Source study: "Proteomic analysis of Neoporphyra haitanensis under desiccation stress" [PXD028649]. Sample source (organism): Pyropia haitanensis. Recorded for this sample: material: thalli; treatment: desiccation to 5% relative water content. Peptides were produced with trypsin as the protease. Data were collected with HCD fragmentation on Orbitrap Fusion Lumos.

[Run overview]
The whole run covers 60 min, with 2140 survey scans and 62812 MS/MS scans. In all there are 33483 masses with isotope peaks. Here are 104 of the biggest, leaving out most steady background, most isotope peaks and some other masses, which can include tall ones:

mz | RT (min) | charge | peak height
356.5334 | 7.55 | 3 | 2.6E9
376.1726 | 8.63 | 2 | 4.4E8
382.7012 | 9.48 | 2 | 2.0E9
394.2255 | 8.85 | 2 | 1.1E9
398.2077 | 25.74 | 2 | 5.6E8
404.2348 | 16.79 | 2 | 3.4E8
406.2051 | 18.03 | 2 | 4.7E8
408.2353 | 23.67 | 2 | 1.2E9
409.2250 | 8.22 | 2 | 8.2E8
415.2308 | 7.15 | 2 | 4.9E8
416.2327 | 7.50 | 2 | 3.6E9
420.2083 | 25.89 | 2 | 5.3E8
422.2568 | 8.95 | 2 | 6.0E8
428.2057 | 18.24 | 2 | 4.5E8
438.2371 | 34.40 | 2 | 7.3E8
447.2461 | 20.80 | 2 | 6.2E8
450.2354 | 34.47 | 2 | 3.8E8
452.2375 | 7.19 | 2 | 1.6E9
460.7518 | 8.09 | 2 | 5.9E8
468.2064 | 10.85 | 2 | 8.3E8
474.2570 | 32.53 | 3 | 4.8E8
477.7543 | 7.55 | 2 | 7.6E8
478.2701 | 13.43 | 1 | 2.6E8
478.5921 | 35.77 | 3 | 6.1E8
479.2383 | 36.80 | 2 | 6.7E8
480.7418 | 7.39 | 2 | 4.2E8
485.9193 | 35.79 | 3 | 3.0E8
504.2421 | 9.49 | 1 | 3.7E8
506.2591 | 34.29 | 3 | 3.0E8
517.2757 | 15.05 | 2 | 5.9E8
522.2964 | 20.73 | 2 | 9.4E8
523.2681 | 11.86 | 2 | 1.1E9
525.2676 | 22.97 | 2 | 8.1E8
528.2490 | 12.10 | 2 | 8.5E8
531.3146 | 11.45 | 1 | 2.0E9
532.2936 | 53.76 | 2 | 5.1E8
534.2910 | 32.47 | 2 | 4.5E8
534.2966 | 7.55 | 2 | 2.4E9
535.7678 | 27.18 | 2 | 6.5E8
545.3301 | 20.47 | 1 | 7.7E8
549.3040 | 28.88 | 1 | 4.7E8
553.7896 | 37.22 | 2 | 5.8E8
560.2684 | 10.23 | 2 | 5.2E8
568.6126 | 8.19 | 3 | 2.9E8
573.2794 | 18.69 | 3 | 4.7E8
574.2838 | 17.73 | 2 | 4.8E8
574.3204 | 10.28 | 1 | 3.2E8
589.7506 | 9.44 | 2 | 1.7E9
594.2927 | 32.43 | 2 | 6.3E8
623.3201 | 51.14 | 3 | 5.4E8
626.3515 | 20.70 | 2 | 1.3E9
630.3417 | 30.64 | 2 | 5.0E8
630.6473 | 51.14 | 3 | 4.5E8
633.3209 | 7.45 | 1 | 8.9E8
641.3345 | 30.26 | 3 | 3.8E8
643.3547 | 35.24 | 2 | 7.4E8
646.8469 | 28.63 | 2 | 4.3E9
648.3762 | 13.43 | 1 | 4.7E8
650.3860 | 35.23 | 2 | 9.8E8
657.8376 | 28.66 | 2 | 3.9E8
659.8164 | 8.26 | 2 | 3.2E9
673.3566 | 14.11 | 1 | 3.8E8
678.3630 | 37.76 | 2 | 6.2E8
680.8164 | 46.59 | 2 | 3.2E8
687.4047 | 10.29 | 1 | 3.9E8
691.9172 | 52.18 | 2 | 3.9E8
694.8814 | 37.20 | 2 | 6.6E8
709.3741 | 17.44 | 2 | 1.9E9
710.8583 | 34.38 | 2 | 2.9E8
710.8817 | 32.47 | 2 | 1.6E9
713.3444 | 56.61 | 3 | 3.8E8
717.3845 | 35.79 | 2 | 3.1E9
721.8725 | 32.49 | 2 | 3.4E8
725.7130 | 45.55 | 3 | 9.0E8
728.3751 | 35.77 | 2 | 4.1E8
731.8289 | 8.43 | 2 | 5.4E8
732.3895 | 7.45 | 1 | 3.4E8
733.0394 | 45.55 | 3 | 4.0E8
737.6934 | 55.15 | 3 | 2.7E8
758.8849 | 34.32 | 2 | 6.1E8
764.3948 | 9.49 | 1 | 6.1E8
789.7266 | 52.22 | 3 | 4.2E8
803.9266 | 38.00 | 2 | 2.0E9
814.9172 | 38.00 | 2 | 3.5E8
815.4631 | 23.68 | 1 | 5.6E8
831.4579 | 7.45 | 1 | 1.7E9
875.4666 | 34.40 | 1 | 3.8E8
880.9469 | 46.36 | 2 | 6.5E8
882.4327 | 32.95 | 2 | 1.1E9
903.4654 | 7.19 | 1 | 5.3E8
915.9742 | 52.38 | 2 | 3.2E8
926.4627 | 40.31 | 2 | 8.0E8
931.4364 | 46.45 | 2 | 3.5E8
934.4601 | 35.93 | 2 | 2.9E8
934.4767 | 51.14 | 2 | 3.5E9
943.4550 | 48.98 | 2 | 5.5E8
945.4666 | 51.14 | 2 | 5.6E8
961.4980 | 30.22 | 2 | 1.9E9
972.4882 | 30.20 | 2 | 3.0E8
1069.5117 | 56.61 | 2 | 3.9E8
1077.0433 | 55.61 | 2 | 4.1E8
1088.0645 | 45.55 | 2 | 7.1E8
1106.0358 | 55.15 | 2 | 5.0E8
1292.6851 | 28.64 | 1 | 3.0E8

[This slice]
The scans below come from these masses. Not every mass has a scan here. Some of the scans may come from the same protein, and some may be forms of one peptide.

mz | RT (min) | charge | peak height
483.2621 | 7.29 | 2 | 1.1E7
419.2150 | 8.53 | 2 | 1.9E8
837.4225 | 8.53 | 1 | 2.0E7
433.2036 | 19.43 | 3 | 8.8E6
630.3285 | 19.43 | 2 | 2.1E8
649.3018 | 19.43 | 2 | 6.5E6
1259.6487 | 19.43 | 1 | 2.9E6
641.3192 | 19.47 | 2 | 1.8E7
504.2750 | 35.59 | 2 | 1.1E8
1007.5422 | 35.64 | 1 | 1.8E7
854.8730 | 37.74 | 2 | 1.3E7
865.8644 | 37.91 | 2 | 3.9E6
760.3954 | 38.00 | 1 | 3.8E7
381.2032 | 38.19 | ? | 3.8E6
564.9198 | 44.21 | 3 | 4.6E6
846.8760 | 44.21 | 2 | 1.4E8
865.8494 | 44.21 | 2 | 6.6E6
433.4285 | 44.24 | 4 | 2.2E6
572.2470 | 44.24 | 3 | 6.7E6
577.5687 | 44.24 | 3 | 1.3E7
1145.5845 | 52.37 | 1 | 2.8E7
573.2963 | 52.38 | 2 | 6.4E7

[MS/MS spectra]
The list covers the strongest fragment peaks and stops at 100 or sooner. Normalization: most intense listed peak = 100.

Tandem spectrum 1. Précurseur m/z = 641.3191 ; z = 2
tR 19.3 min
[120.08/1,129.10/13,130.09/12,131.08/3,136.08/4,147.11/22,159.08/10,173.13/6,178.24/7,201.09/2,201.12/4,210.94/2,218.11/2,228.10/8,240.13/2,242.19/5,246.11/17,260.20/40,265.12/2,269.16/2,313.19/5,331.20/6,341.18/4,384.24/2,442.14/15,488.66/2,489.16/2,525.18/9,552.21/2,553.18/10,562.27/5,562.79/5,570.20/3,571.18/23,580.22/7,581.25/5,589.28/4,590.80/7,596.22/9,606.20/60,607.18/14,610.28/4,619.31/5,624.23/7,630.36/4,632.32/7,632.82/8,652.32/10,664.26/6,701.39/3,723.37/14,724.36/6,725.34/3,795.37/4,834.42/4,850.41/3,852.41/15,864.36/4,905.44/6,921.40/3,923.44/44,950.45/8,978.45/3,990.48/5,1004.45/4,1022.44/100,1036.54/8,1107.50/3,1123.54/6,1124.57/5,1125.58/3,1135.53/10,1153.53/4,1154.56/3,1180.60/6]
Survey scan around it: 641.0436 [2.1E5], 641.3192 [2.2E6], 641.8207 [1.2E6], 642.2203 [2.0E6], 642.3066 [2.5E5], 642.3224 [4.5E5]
Top candidate: TGSIAEAPTGDLK, carrying a sodium ion in place of a proton (+21.982 Da) at an undetermined site
Certainty: fairly high, 90%
Source protein: Superoxide dismutase (J9WJR6, Pyropia haitanensis)
Identified fragments: y1 147.11, y2 260.20, y6 630.36, y7 701.39, y8 852.41, y9 923.44, y10 1036.54, y11 1123.54, y11^2 562.27, y12 1180.60, y12^2 590.80, b2 159.08, b3 246.11, b6 581.25, b11 1022.44, b12 1135.53, y1-18 129.10, y1-17 130.09, y2-18 242.19, y9-18 905.44, b3-18 228.10, b4-18 341.18, a2 131.08, a3 218.11, precursor-18^2 632.32, internal SI-28 173.13, internal SI 201.12, precursor-18^2+i 632.82

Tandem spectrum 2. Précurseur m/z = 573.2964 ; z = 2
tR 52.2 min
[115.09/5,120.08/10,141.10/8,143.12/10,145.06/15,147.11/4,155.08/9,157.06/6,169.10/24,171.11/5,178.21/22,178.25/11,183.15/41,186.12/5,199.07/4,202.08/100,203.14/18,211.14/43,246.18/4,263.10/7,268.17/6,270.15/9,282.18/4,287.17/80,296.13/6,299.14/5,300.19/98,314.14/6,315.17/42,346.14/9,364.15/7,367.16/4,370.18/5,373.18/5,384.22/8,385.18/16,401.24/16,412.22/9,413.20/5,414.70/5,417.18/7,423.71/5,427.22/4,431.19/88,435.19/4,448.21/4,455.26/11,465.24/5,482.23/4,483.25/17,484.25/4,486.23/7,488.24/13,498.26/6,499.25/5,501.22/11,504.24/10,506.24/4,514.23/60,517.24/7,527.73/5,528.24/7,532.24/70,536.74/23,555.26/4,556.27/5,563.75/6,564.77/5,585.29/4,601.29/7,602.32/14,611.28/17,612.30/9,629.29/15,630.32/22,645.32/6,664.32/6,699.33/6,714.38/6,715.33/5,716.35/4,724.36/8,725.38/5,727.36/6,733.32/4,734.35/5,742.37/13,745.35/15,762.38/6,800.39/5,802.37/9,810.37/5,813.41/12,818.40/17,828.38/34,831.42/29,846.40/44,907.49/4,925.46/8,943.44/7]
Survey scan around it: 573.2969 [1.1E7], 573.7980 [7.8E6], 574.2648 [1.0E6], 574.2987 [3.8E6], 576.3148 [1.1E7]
Top candidate: SGGLPAFDTPLA
Certainty: high, 99%
Source protein: Superoxide dismutase (J9WJR6, Pyropia haitanensis)
Identified fragments: y2 203.14, y3 300.19, y4 401.24, y8 831.42, b2 145.06, b3 202.08, b4 315.17, b5 412.22, b6 483.25, b7 630.32, b8 745.35, b9 846.40, b10 943.44, y3-18 282.18, y5-18 498.26, y6-18 645.32, y7-18 716.35, y8-18 813.41, b6-18 465.24, b7-18 612.30, b9-18 828.38, a4 287.17, a5 384.22, a6 455.26, a9 818.40, internal GLP 268.17, internal DTP-18 296.13, internal DTP 314.14, internal FDT-18 346.14, internal FDT 364.15, internal PAFD 431.19, internal AFDT 435.19, internal PAFDT 532.24, internal PAFDTP 629.29, imm F 120.08

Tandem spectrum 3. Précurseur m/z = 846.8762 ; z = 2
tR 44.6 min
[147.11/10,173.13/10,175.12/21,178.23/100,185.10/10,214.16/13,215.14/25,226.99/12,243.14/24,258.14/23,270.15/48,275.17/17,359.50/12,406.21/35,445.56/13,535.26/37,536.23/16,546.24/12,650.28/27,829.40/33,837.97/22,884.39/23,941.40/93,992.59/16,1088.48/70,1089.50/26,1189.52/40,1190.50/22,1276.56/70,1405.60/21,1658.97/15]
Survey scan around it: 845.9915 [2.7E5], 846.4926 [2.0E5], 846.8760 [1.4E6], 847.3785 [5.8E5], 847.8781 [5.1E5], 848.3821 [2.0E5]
Top candidate: SSIESTFGSFDEMQK
Certainty: high, 99%
Source protein: Superoxide dismutase (J9WJR6, Pyropia haitanensis)
Identified fragments: y1 147.11, y2 275.17, y3 406.21, y4 535.26, y5 650.28, y7 884.39, y8 941.40, y9 1088.48, y10 1189.52, y11 1276.56, y12 1405.60, y2-17 258.14, y9-17^2 536.23, b3-18 270.15, internal IE 243.14

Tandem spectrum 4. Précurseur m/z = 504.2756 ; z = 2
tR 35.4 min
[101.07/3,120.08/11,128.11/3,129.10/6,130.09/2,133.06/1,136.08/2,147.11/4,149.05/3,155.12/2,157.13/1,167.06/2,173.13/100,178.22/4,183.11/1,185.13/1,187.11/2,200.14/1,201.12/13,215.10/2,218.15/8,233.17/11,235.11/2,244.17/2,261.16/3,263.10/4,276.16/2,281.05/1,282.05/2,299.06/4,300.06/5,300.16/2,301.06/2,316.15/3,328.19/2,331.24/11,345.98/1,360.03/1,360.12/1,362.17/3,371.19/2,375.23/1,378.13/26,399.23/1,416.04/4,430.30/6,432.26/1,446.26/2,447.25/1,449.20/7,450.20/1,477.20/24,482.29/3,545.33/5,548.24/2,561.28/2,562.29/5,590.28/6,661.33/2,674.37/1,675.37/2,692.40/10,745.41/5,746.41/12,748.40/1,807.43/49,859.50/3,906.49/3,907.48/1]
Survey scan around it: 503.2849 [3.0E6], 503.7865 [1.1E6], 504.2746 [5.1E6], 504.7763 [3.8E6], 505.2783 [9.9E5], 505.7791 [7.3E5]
Top candidate: TVDFDVIAK
Certainty: high, 99%
Source protein: Superoxide dismutase (J9WJR6, Pyropia haitanensis)
Identified fragments: y1 147.11, y2 218.15, y3 331.24, y4 430.30, y5 545.33, y6 692.40, y7 807.43, y8 906.49, b2 201.12, b3 316.15, y1-18 129.10, y1-17 130.09, y2-18 200.14, y6-17 675.37, b2-18 183.11, a2 173.13, internal IA-28 157.13, internal IA 185.13, internal VD-28 187.11, internal VD 215.10, internal DF-28 235.11, internal DF 263.10, internal DVI 328.19, internal VDF 362.17, internal DFD 378.13, internal DVIA 399.23, internal VDFD 477.20, imm F 120.08

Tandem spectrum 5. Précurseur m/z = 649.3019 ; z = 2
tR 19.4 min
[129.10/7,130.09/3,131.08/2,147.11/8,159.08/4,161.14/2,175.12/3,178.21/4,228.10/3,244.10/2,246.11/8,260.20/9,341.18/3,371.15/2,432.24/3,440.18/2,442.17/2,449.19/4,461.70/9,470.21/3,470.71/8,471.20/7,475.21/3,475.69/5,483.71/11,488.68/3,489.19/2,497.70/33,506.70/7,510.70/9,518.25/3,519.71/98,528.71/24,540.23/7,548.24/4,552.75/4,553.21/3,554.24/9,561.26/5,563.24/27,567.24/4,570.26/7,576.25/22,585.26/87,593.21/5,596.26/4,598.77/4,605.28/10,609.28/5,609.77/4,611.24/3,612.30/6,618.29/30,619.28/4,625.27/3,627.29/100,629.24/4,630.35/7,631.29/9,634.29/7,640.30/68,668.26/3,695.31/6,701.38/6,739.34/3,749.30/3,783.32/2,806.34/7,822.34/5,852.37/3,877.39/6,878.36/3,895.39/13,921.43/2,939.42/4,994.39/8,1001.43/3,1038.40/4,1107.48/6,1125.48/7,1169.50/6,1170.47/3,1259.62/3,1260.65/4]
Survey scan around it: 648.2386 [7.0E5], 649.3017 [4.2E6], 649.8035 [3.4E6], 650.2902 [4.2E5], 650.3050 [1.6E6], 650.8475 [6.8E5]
Against scan 1, the neutral mass is about 15.97 Da heavier. Shared peaks include scan 1's b2, b3, y1, y2, y6 and y7. Moved by the same mass, divided by the ion's charge: that scan's b11 to 1038.40, y9 to 939.42, y11^2 to 570.26, y12^2 to 598.77.
Top candidate: TGSIAEAPTGDLK with a calcium ion in place of two protons (+37.947 Da); the site is not settled
Certainty: medium, 75%
Source protein: Superoxide dismutase (J9WJR6, Pyropia haitanensis), if the peptide is right
Identified fragments: y1 147.11, y2 260.20, y4 432.24, y6 630.35, y7 701.38, y9 939.42, y9^2 470.21, y11^2 570.26, y12^2 598.77, b2 159.08, b3 246.11, b7 668.26, b11 1038.40, y1-18 129.10, y1-17 130.09, y11-18^2 561.26, b3-18 228.10, b4-18 341.18, a2 131.08, precursor-18^2 640.30

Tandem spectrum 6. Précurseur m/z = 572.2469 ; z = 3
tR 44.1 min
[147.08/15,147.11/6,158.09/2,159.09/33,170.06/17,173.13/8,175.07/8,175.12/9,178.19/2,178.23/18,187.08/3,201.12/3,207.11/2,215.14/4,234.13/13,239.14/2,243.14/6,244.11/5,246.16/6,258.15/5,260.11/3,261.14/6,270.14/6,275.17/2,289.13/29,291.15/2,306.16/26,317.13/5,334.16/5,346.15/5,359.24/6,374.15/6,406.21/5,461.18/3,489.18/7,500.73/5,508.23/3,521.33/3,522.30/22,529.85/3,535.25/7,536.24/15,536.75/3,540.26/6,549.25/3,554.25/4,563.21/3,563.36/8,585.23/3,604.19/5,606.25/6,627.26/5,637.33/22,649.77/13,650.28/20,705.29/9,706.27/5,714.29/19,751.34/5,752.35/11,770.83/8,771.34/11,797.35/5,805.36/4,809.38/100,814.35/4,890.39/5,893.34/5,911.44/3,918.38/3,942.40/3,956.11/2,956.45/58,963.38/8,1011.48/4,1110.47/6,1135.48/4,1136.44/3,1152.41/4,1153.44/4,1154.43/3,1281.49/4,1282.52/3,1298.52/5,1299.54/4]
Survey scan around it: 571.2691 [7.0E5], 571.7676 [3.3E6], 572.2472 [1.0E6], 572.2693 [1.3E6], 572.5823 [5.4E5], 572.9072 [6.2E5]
Top candidate: unknown

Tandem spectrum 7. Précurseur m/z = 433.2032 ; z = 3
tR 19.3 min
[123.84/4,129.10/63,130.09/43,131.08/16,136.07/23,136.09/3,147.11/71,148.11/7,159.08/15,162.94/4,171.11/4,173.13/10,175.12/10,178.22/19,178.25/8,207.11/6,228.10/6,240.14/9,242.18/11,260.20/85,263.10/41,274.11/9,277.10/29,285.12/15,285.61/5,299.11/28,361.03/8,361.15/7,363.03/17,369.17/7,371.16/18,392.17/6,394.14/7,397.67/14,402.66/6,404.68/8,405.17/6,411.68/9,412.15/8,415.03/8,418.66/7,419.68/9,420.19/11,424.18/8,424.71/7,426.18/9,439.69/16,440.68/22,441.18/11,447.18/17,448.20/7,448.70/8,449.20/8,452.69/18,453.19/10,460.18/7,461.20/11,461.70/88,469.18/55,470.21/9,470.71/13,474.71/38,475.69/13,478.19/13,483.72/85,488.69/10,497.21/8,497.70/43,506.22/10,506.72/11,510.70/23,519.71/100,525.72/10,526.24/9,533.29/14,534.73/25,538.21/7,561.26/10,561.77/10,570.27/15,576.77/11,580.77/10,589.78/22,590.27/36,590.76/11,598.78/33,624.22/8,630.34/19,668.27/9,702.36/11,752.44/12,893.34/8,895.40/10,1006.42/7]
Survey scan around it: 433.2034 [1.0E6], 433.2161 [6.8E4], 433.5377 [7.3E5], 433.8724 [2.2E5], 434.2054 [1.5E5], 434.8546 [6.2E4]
Relative to scan 1, the neutral mass is about 15.96 Da heavier. The peaks in common include that scan's b2, y1 and y2. Moved by the same mass, divided by the ion's charge: scan 1's y11^2 to 570.27, y12^2 to 598.78.
Top candidate: TGSIAEAPTGDLK with a calcium ion in place of two protons (+37.947 Da); the site is not settled
Certainty: fairly high, 90%
Source protein: Superoxide dismutase (J9WJR6, Pyropia haitanensis)
Identified fragments: y1 147.11, y2 260.20, y5 533.29, y6 630.34, y9^2 470.21, y11^2 570.27, y12^2 598.78, b2 159.08, y1-18 129.10, y1-17 130.09, y2-18 242.18, y8-17^2 426.18, y9-18^2 461.20, y11-18^2 561.26, y12-18^2 589.78, y12-17^2 590.27, b3-18 228.10, a2 131.08, internal TGD 274.11, internal PTGD 371.16, y1+i 148.11, y11-18^2+i 561.77

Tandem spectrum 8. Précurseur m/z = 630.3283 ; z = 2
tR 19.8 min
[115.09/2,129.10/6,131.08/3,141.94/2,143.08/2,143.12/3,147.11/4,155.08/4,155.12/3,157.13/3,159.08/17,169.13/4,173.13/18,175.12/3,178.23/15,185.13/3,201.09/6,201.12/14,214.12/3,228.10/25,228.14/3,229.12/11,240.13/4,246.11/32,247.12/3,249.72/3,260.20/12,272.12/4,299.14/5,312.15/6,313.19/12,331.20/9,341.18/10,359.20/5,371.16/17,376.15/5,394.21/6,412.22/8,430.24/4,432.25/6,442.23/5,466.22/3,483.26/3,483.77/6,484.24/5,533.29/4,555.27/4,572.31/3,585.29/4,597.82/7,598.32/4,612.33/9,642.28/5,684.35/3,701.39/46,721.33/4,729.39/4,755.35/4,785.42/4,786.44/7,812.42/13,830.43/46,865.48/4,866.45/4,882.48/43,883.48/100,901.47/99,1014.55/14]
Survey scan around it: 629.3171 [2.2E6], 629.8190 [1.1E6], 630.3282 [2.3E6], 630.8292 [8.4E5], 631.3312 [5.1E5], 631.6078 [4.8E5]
Relative to scan 1, the neutral mass is about 21.98 Da lighter. The peaks in common include that scan's b2, b3, y1, y2 and y7. Shifted by that mass: scan 1's y8 to 830.43, y9 to 901.47, y10 to 1014.55.
Top candidate: TGSIAEAPTGDLK
Certainty: high, 99%
Source protein: Superoxide dismutase (J9WJR6, Pyropia haitanensis)
Identified fragments: y1 147.11, y2 260.20, y5 533.29, y7 701.39, y8 830.43, y9 901.47, y10 1014.55, b2 159.08, b3 246.11, b4 359.20, b5 430.24, y1-18 129.10, y7-17 684.35, y8-18 812.42, y9-18^2 442.23, b3-18 228.10, b4-18 341.18, b5-18 412.22, a2 131.08, a4 331.20, internal IA-28 157.13, internal SI-28 173.13, internal IA 185.13, internal AE 201.09, internal SI 201.12, internal PTGD 371.16, internal PTGDL 484.24

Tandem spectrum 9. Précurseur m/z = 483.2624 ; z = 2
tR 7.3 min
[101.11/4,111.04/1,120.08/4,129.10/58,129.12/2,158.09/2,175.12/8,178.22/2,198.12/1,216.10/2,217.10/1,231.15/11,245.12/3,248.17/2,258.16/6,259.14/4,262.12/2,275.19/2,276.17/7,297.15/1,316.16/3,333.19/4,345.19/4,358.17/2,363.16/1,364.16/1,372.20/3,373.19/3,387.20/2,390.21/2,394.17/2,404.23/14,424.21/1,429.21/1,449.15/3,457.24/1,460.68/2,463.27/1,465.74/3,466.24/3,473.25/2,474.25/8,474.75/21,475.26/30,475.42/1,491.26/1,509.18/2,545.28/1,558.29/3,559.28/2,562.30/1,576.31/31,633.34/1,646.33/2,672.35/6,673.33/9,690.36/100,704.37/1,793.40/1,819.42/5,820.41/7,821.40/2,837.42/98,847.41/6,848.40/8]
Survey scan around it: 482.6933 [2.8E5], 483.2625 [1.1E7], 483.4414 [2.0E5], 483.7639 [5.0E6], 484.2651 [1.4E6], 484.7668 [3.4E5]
Top candidate: KFNTAAASR
Certainty: high, 99%
Source protein: Superoxide dismutase (J9WJR6, Pyropia haitanensis)
Identified fragments: y1 175.12, y3 333.19, y4 404.23, y5 475.26, y6 576.31, y7 690.36, y8 837.42, b2 276.17, b3 390.21, b4 491.26, b5 562.30, b6 633.34, b7 704.37, y1-17 158.09, y2-17 245.12, y3-17 316.16, y4-17 387.20, y6-18 558.29, y6-17 559.28, y7-18 672.35, y7-17 673.33, y8-18 819.42, y8-17 820.41, b2-18 258.16, b2-17 259.14, b3-18 372.20, b3-17 373.19, b4-18 473.25, a1 101.11, a2 248.17, a4 463.27, precursor-18^2 474.25, precursor-17^2 474.75, internal NT 216.10, internal FN 262.12, internal NTAA 358.17, internal FNT 363.16, imm F 120.08

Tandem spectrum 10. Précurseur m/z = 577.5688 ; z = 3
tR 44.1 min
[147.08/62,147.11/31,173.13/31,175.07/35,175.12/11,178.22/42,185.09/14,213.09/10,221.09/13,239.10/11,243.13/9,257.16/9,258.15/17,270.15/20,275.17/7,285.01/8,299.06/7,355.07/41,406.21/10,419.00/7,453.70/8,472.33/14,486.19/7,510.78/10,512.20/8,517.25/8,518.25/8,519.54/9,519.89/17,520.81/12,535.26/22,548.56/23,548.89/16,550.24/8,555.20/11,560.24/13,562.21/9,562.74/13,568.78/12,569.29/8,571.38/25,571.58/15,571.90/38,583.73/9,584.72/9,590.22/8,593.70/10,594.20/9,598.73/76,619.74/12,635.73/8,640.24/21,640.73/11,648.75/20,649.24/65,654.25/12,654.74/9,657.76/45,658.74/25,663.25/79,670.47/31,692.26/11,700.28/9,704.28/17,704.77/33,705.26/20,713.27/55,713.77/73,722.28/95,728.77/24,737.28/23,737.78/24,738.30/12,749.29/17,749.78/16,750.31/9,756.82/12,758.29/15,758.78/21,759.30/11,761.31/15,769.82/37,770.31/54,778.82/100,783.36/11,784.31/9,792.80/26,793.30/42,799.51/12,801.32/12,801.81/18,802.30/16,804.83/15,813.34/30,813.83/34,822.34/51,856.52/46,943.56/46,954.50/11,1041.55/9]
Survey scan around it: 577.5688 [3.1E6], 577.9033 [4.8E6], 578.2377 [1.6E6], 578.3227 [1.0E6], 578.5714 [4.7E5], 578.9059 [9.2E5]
Relative to scan 3, the neutral mass is about 37.95 Da heavier. The peaks in common include scan 3's y1, y2, y3 and y4.
Top candidate: SSIESTFGSFDEMQK + a calcium ion in place of two protons (+37.947 Da) (site open)
Certainty: fairly high, 90%
Source protein: Superoxide dismutase (J9WJR6, Pyropia haitanensis)
Identified fragments: y1 147.11, y2 275.17, y3 406.21, y4 535.26, y11^2 657.76, y12^2 722.28, y13^2 778.82, y14^2 822.34, y14^3 548.56, b2 175.07, y2-18 257.16, y2-17 258.15, y4-18 517.25, y9-17^2 555.20, y11-18^2 648.75, y11-17^2 649.24, y12-18^2 713.27, y12-17^2 713.77, y13-18^2 769.82, y13-17^2 770.31, y14-18^2 813.34, y14-17^2 813.83, b3-18 270.15, a2 147.08, precursor-17^3 571.90, internal IE 243.13

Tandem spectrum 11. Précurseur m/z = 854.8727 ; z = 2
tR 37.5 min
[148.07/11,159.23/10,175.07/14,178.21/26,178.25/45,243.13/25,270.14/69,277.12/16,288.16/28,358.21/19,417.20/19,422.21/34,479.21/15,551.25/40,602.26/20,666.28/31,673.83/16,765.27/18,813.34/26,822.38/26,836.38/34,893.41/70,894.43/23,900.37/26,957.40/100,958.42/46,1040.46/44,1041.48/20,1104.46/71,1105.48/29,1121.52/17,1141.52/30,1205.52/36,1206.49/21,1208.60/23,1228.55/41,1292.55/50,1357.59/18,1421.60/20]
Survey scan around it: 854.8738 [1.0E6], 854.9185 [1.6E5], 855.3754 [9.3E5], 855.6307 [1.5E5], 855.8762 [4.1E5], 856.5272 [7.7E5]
Relative to scan 3, this peptide measures about 15.99 Da heavier. Moved by the same mass: scan 3's y3 to 422.21, y4 to 551.25, y5 to 666.28, y7 to 900.37, y8 to 957.40.
Top candidate: SSIESTFGSFDEM[Oxidation]QK
Certainty: high, 99%
Source protein: Superoxide dismutase (J9WJR6, Pyropia haitanensis)
Identified fragments: y3 422.21, y4 551.25, y5 666.28, y6 813.34, y7 900.37, y8 957.40, y8^2 479.21, y9 1104.46, y10 1205.52, y11 1292.55, y12 1421.60, b2 175.07, b3 288.16, b4 417.20, y7-64 836.38, y8-64 893.41, y9-64 1040.46, y10-64 1141.52, y11-64 1228.55, y12-64 1357.59, b3-18 270.14, internal IE 243.13

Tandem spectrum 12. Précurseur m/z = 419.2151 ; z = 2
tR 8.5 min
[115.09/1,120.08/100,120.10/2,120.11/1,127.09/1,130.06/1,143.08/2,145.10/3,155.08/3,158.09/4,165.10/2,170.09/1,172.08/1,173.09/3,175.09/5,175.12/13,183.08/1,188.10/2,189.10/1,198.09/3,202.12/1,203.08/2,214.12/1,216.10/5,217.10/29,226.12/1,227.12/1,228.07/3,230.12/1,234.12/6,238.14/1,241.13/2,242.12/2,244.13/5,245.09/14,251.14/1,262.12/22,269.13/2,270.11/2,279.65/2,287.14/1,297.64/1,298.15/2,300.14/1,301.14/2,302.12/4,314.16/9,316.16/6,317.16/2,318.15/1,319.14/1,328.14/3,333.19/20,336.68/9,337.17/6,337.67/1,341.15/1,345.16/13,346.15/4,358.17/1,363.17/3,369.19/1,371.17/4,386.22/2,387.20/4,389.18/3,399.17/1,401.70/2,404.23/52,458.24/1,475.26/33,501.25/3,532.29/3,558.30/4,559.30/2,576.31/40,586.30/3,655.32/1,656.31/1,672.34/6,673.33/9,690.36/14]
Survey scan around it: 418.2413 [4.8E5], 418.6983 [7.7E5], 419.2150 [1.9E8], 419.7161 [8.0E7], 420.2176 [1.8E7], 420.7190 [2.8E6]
Against scan 9, the neutral mass is about 128.09 Da lighter. The peaks in common include scan 9's y1, y3, y4, y5, y6 and y7. Moved by the same mass: that scan's b3 to 262.12 (b2 here), b4 to 363.17 (b3 here).
Top candidate: FNTAAASR
Certainty: high, 99%
Source protein: Superoxide dismutase (J9WJR6, Pyropia haitanensis)
Identified fragments: y1 175.12, y3 333.19, y4 404.23, y5 475.26, y5^2 238.14, y6 576.31, y7 690.36, b2 262.12, b3 363.17, y1-17 158.09, y3-17 316.16, y4-18 386.22, y4-17 387.20, y5-17 458.24, y6-18 558.30, y6-18^2 279.65, y7-18 672.34, y7-17 673.33, y7-18^2 336.68, b2-17 245.09, b3-18 345.16, a2 234.12, internal AA-28 115.09, internal AA 143.08, internal TA-28 145.10, internal TA-18 155.08, internal TA 173.09, internal NT-28 188.10, internal NT-18 198.09, internal AAA 214.12, internal NT 216.10, internal TAA-18 226.12, internal AAS 230.12, internal TAA 244.13, internal NTA-18 269.13, internal NTA 287.14, internal NTAA 358.17, imm F 120.08

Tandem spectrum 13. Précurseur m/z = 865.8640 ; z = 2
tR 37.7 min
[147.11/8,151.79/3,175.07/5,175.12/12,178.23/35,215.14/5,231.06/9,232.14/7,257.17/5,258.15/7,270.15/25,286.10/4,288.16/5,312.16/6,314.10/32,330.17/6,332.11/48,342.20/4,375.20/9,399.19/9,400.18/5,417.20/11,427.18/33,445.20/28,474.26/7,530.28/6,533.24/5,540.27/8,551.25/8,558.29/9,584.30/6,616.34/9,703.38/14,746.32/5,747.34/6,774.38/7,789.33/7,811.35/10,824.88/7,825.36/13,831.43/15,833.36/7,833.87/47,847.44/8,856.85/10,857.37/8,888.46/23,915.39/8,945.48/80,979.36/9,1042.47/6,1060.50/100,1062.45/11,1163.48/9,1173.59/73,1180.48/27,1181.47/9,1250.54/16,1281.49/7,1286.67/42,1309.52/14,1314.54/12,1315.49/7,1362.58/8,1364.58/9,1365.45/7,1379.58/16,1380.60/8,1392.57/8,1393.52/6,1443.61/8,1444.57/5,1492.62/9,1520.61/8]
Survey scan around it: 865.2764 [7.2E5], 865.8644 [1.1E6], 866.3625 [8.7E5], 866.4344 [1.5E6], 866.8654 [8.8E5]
Top candidate: SSIESTFGSFDEM[Oxidation]QK with a sodium ion in place of a proton (+21.982 Da) (unlocalised)
Certainty: low, 40%
Source protein: Superoxide dismutase (J9WJR6, Pyropia haitanensis), if the peptide is right
Identified fragments: y1 147.11, y4 551.25, y11 1314.54, b2 175.07, b3 288.16, b4 417.20, b11 1180.48, b12 1309.52, y2-17 258.15, y4-18 533.24, y8-64 915.39, y9-64 1062.45, y12-64 1379.58, b3-18 270.15, b4-18 399.19, b14-64 1520.61, precursor-64^2 833.87, precursor-18^2 856.85

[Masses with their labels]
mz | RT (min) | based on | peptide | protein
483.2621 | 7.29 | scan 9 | KFNTAAASR | Superoxide dismutase (J9WJR6)
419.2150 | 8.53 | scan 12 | FNTAAASR | Superoxide dismutase (J9WJR6)
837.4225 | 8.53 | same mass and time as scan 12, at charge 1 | FNTAAASR | Superoxide dismutase (J9WJR6)
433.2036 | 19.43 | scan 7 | TGSIAEAPTGDLK + a calcium ion in place of two protons (+37.947 Da) (site open) | Superoxide dismutase (J9WJR6)
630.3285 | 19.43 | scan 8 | TGSIAEAPTGDLK | Superoxide dismutase (J9WJR6)
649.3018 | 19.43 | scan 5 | TGSIAEAPTGDLK with a calcium ion in place of two protons (+37.947 Da); the site is not settled (uncertain) | Superoxide dismutase (J9WJR6), if the peptide is right
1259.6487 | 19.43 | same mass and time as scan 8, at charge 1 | TGSIAEAPTGDLK | Superoxide dismutase (J9WJR6)
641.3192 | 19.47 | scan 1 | TGSIAEAPTGDLK + a sodium ion in place of a proton (+21.982 Da) (site open) | Superoxide dismutase (J9WJR6)
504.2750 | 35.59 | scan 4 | TVDFDVIAK | Superoxide dismutase (J9WJR6)
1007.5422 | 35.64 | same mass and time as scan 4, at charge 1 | TVDFDVIAK | Superoxide dismutase (J9WJR6)
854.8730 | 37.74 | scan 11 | SSIESTFGSFDEM[Oxidation]QK | Superoxide dismutase (J9WJR6)
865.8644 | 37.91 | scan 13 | SSIESTFGSFDEM[Oxidation]QK, carrying a sodium ion in place of a proton (+21.982 Da) at an undetermined site (only a guess) | Superoxide dismutase (J9WJR6), if the peptide is right
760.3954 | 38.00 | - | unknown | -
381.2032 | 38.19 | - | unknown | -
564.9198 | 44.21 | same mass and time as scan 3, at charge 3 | SSIESTFGSFDEMQK | Superoxide dismutase (J9WJR6)
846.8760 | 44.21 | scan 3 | SSIESTFGSFDEMQK | Superoxide dismutase (J9WJR6)
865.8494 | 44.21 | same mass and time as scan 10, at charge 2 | SSIESTFGSFDEMQK with a calcium ion in place of two protons (+37.947 Da); the site is not settled | Superoxide dismutase (J9WJR6)
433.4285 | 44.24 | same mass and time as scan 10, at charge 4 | SSIESTFGSFDEMQK plus a calcium ion in place of two protons (+37.947 Da), site not determined | Superoxide dismutase (J9WJR6)
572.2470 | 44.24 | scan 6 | unknown | -
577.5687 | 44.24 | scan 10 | SSIESTFGSFDEMQK + a calcium ion in place of two protons (+37.947 Da) (site open) | Superoxide dismutase (J9WJR6)
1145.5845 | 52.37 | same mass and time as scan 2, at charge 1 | SGGLPAFDTPLA | Superoxide dismutase (J9WJR6)
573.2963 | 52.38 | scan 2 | SGGLPAFDTPLA | Superoxide dismutase (J9WJR6)

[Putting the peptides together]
- Scans 1, 2, 3, 4, 7, 8, 9, 10, 11 and 12: 6 peptides of Superoxide dismutase (J9WJR6, Pyropia haitanensis). These scans cover residues 94-130, 198-206 and 213-224 of its 224 residues. Scans 5 and 13 may belong here too.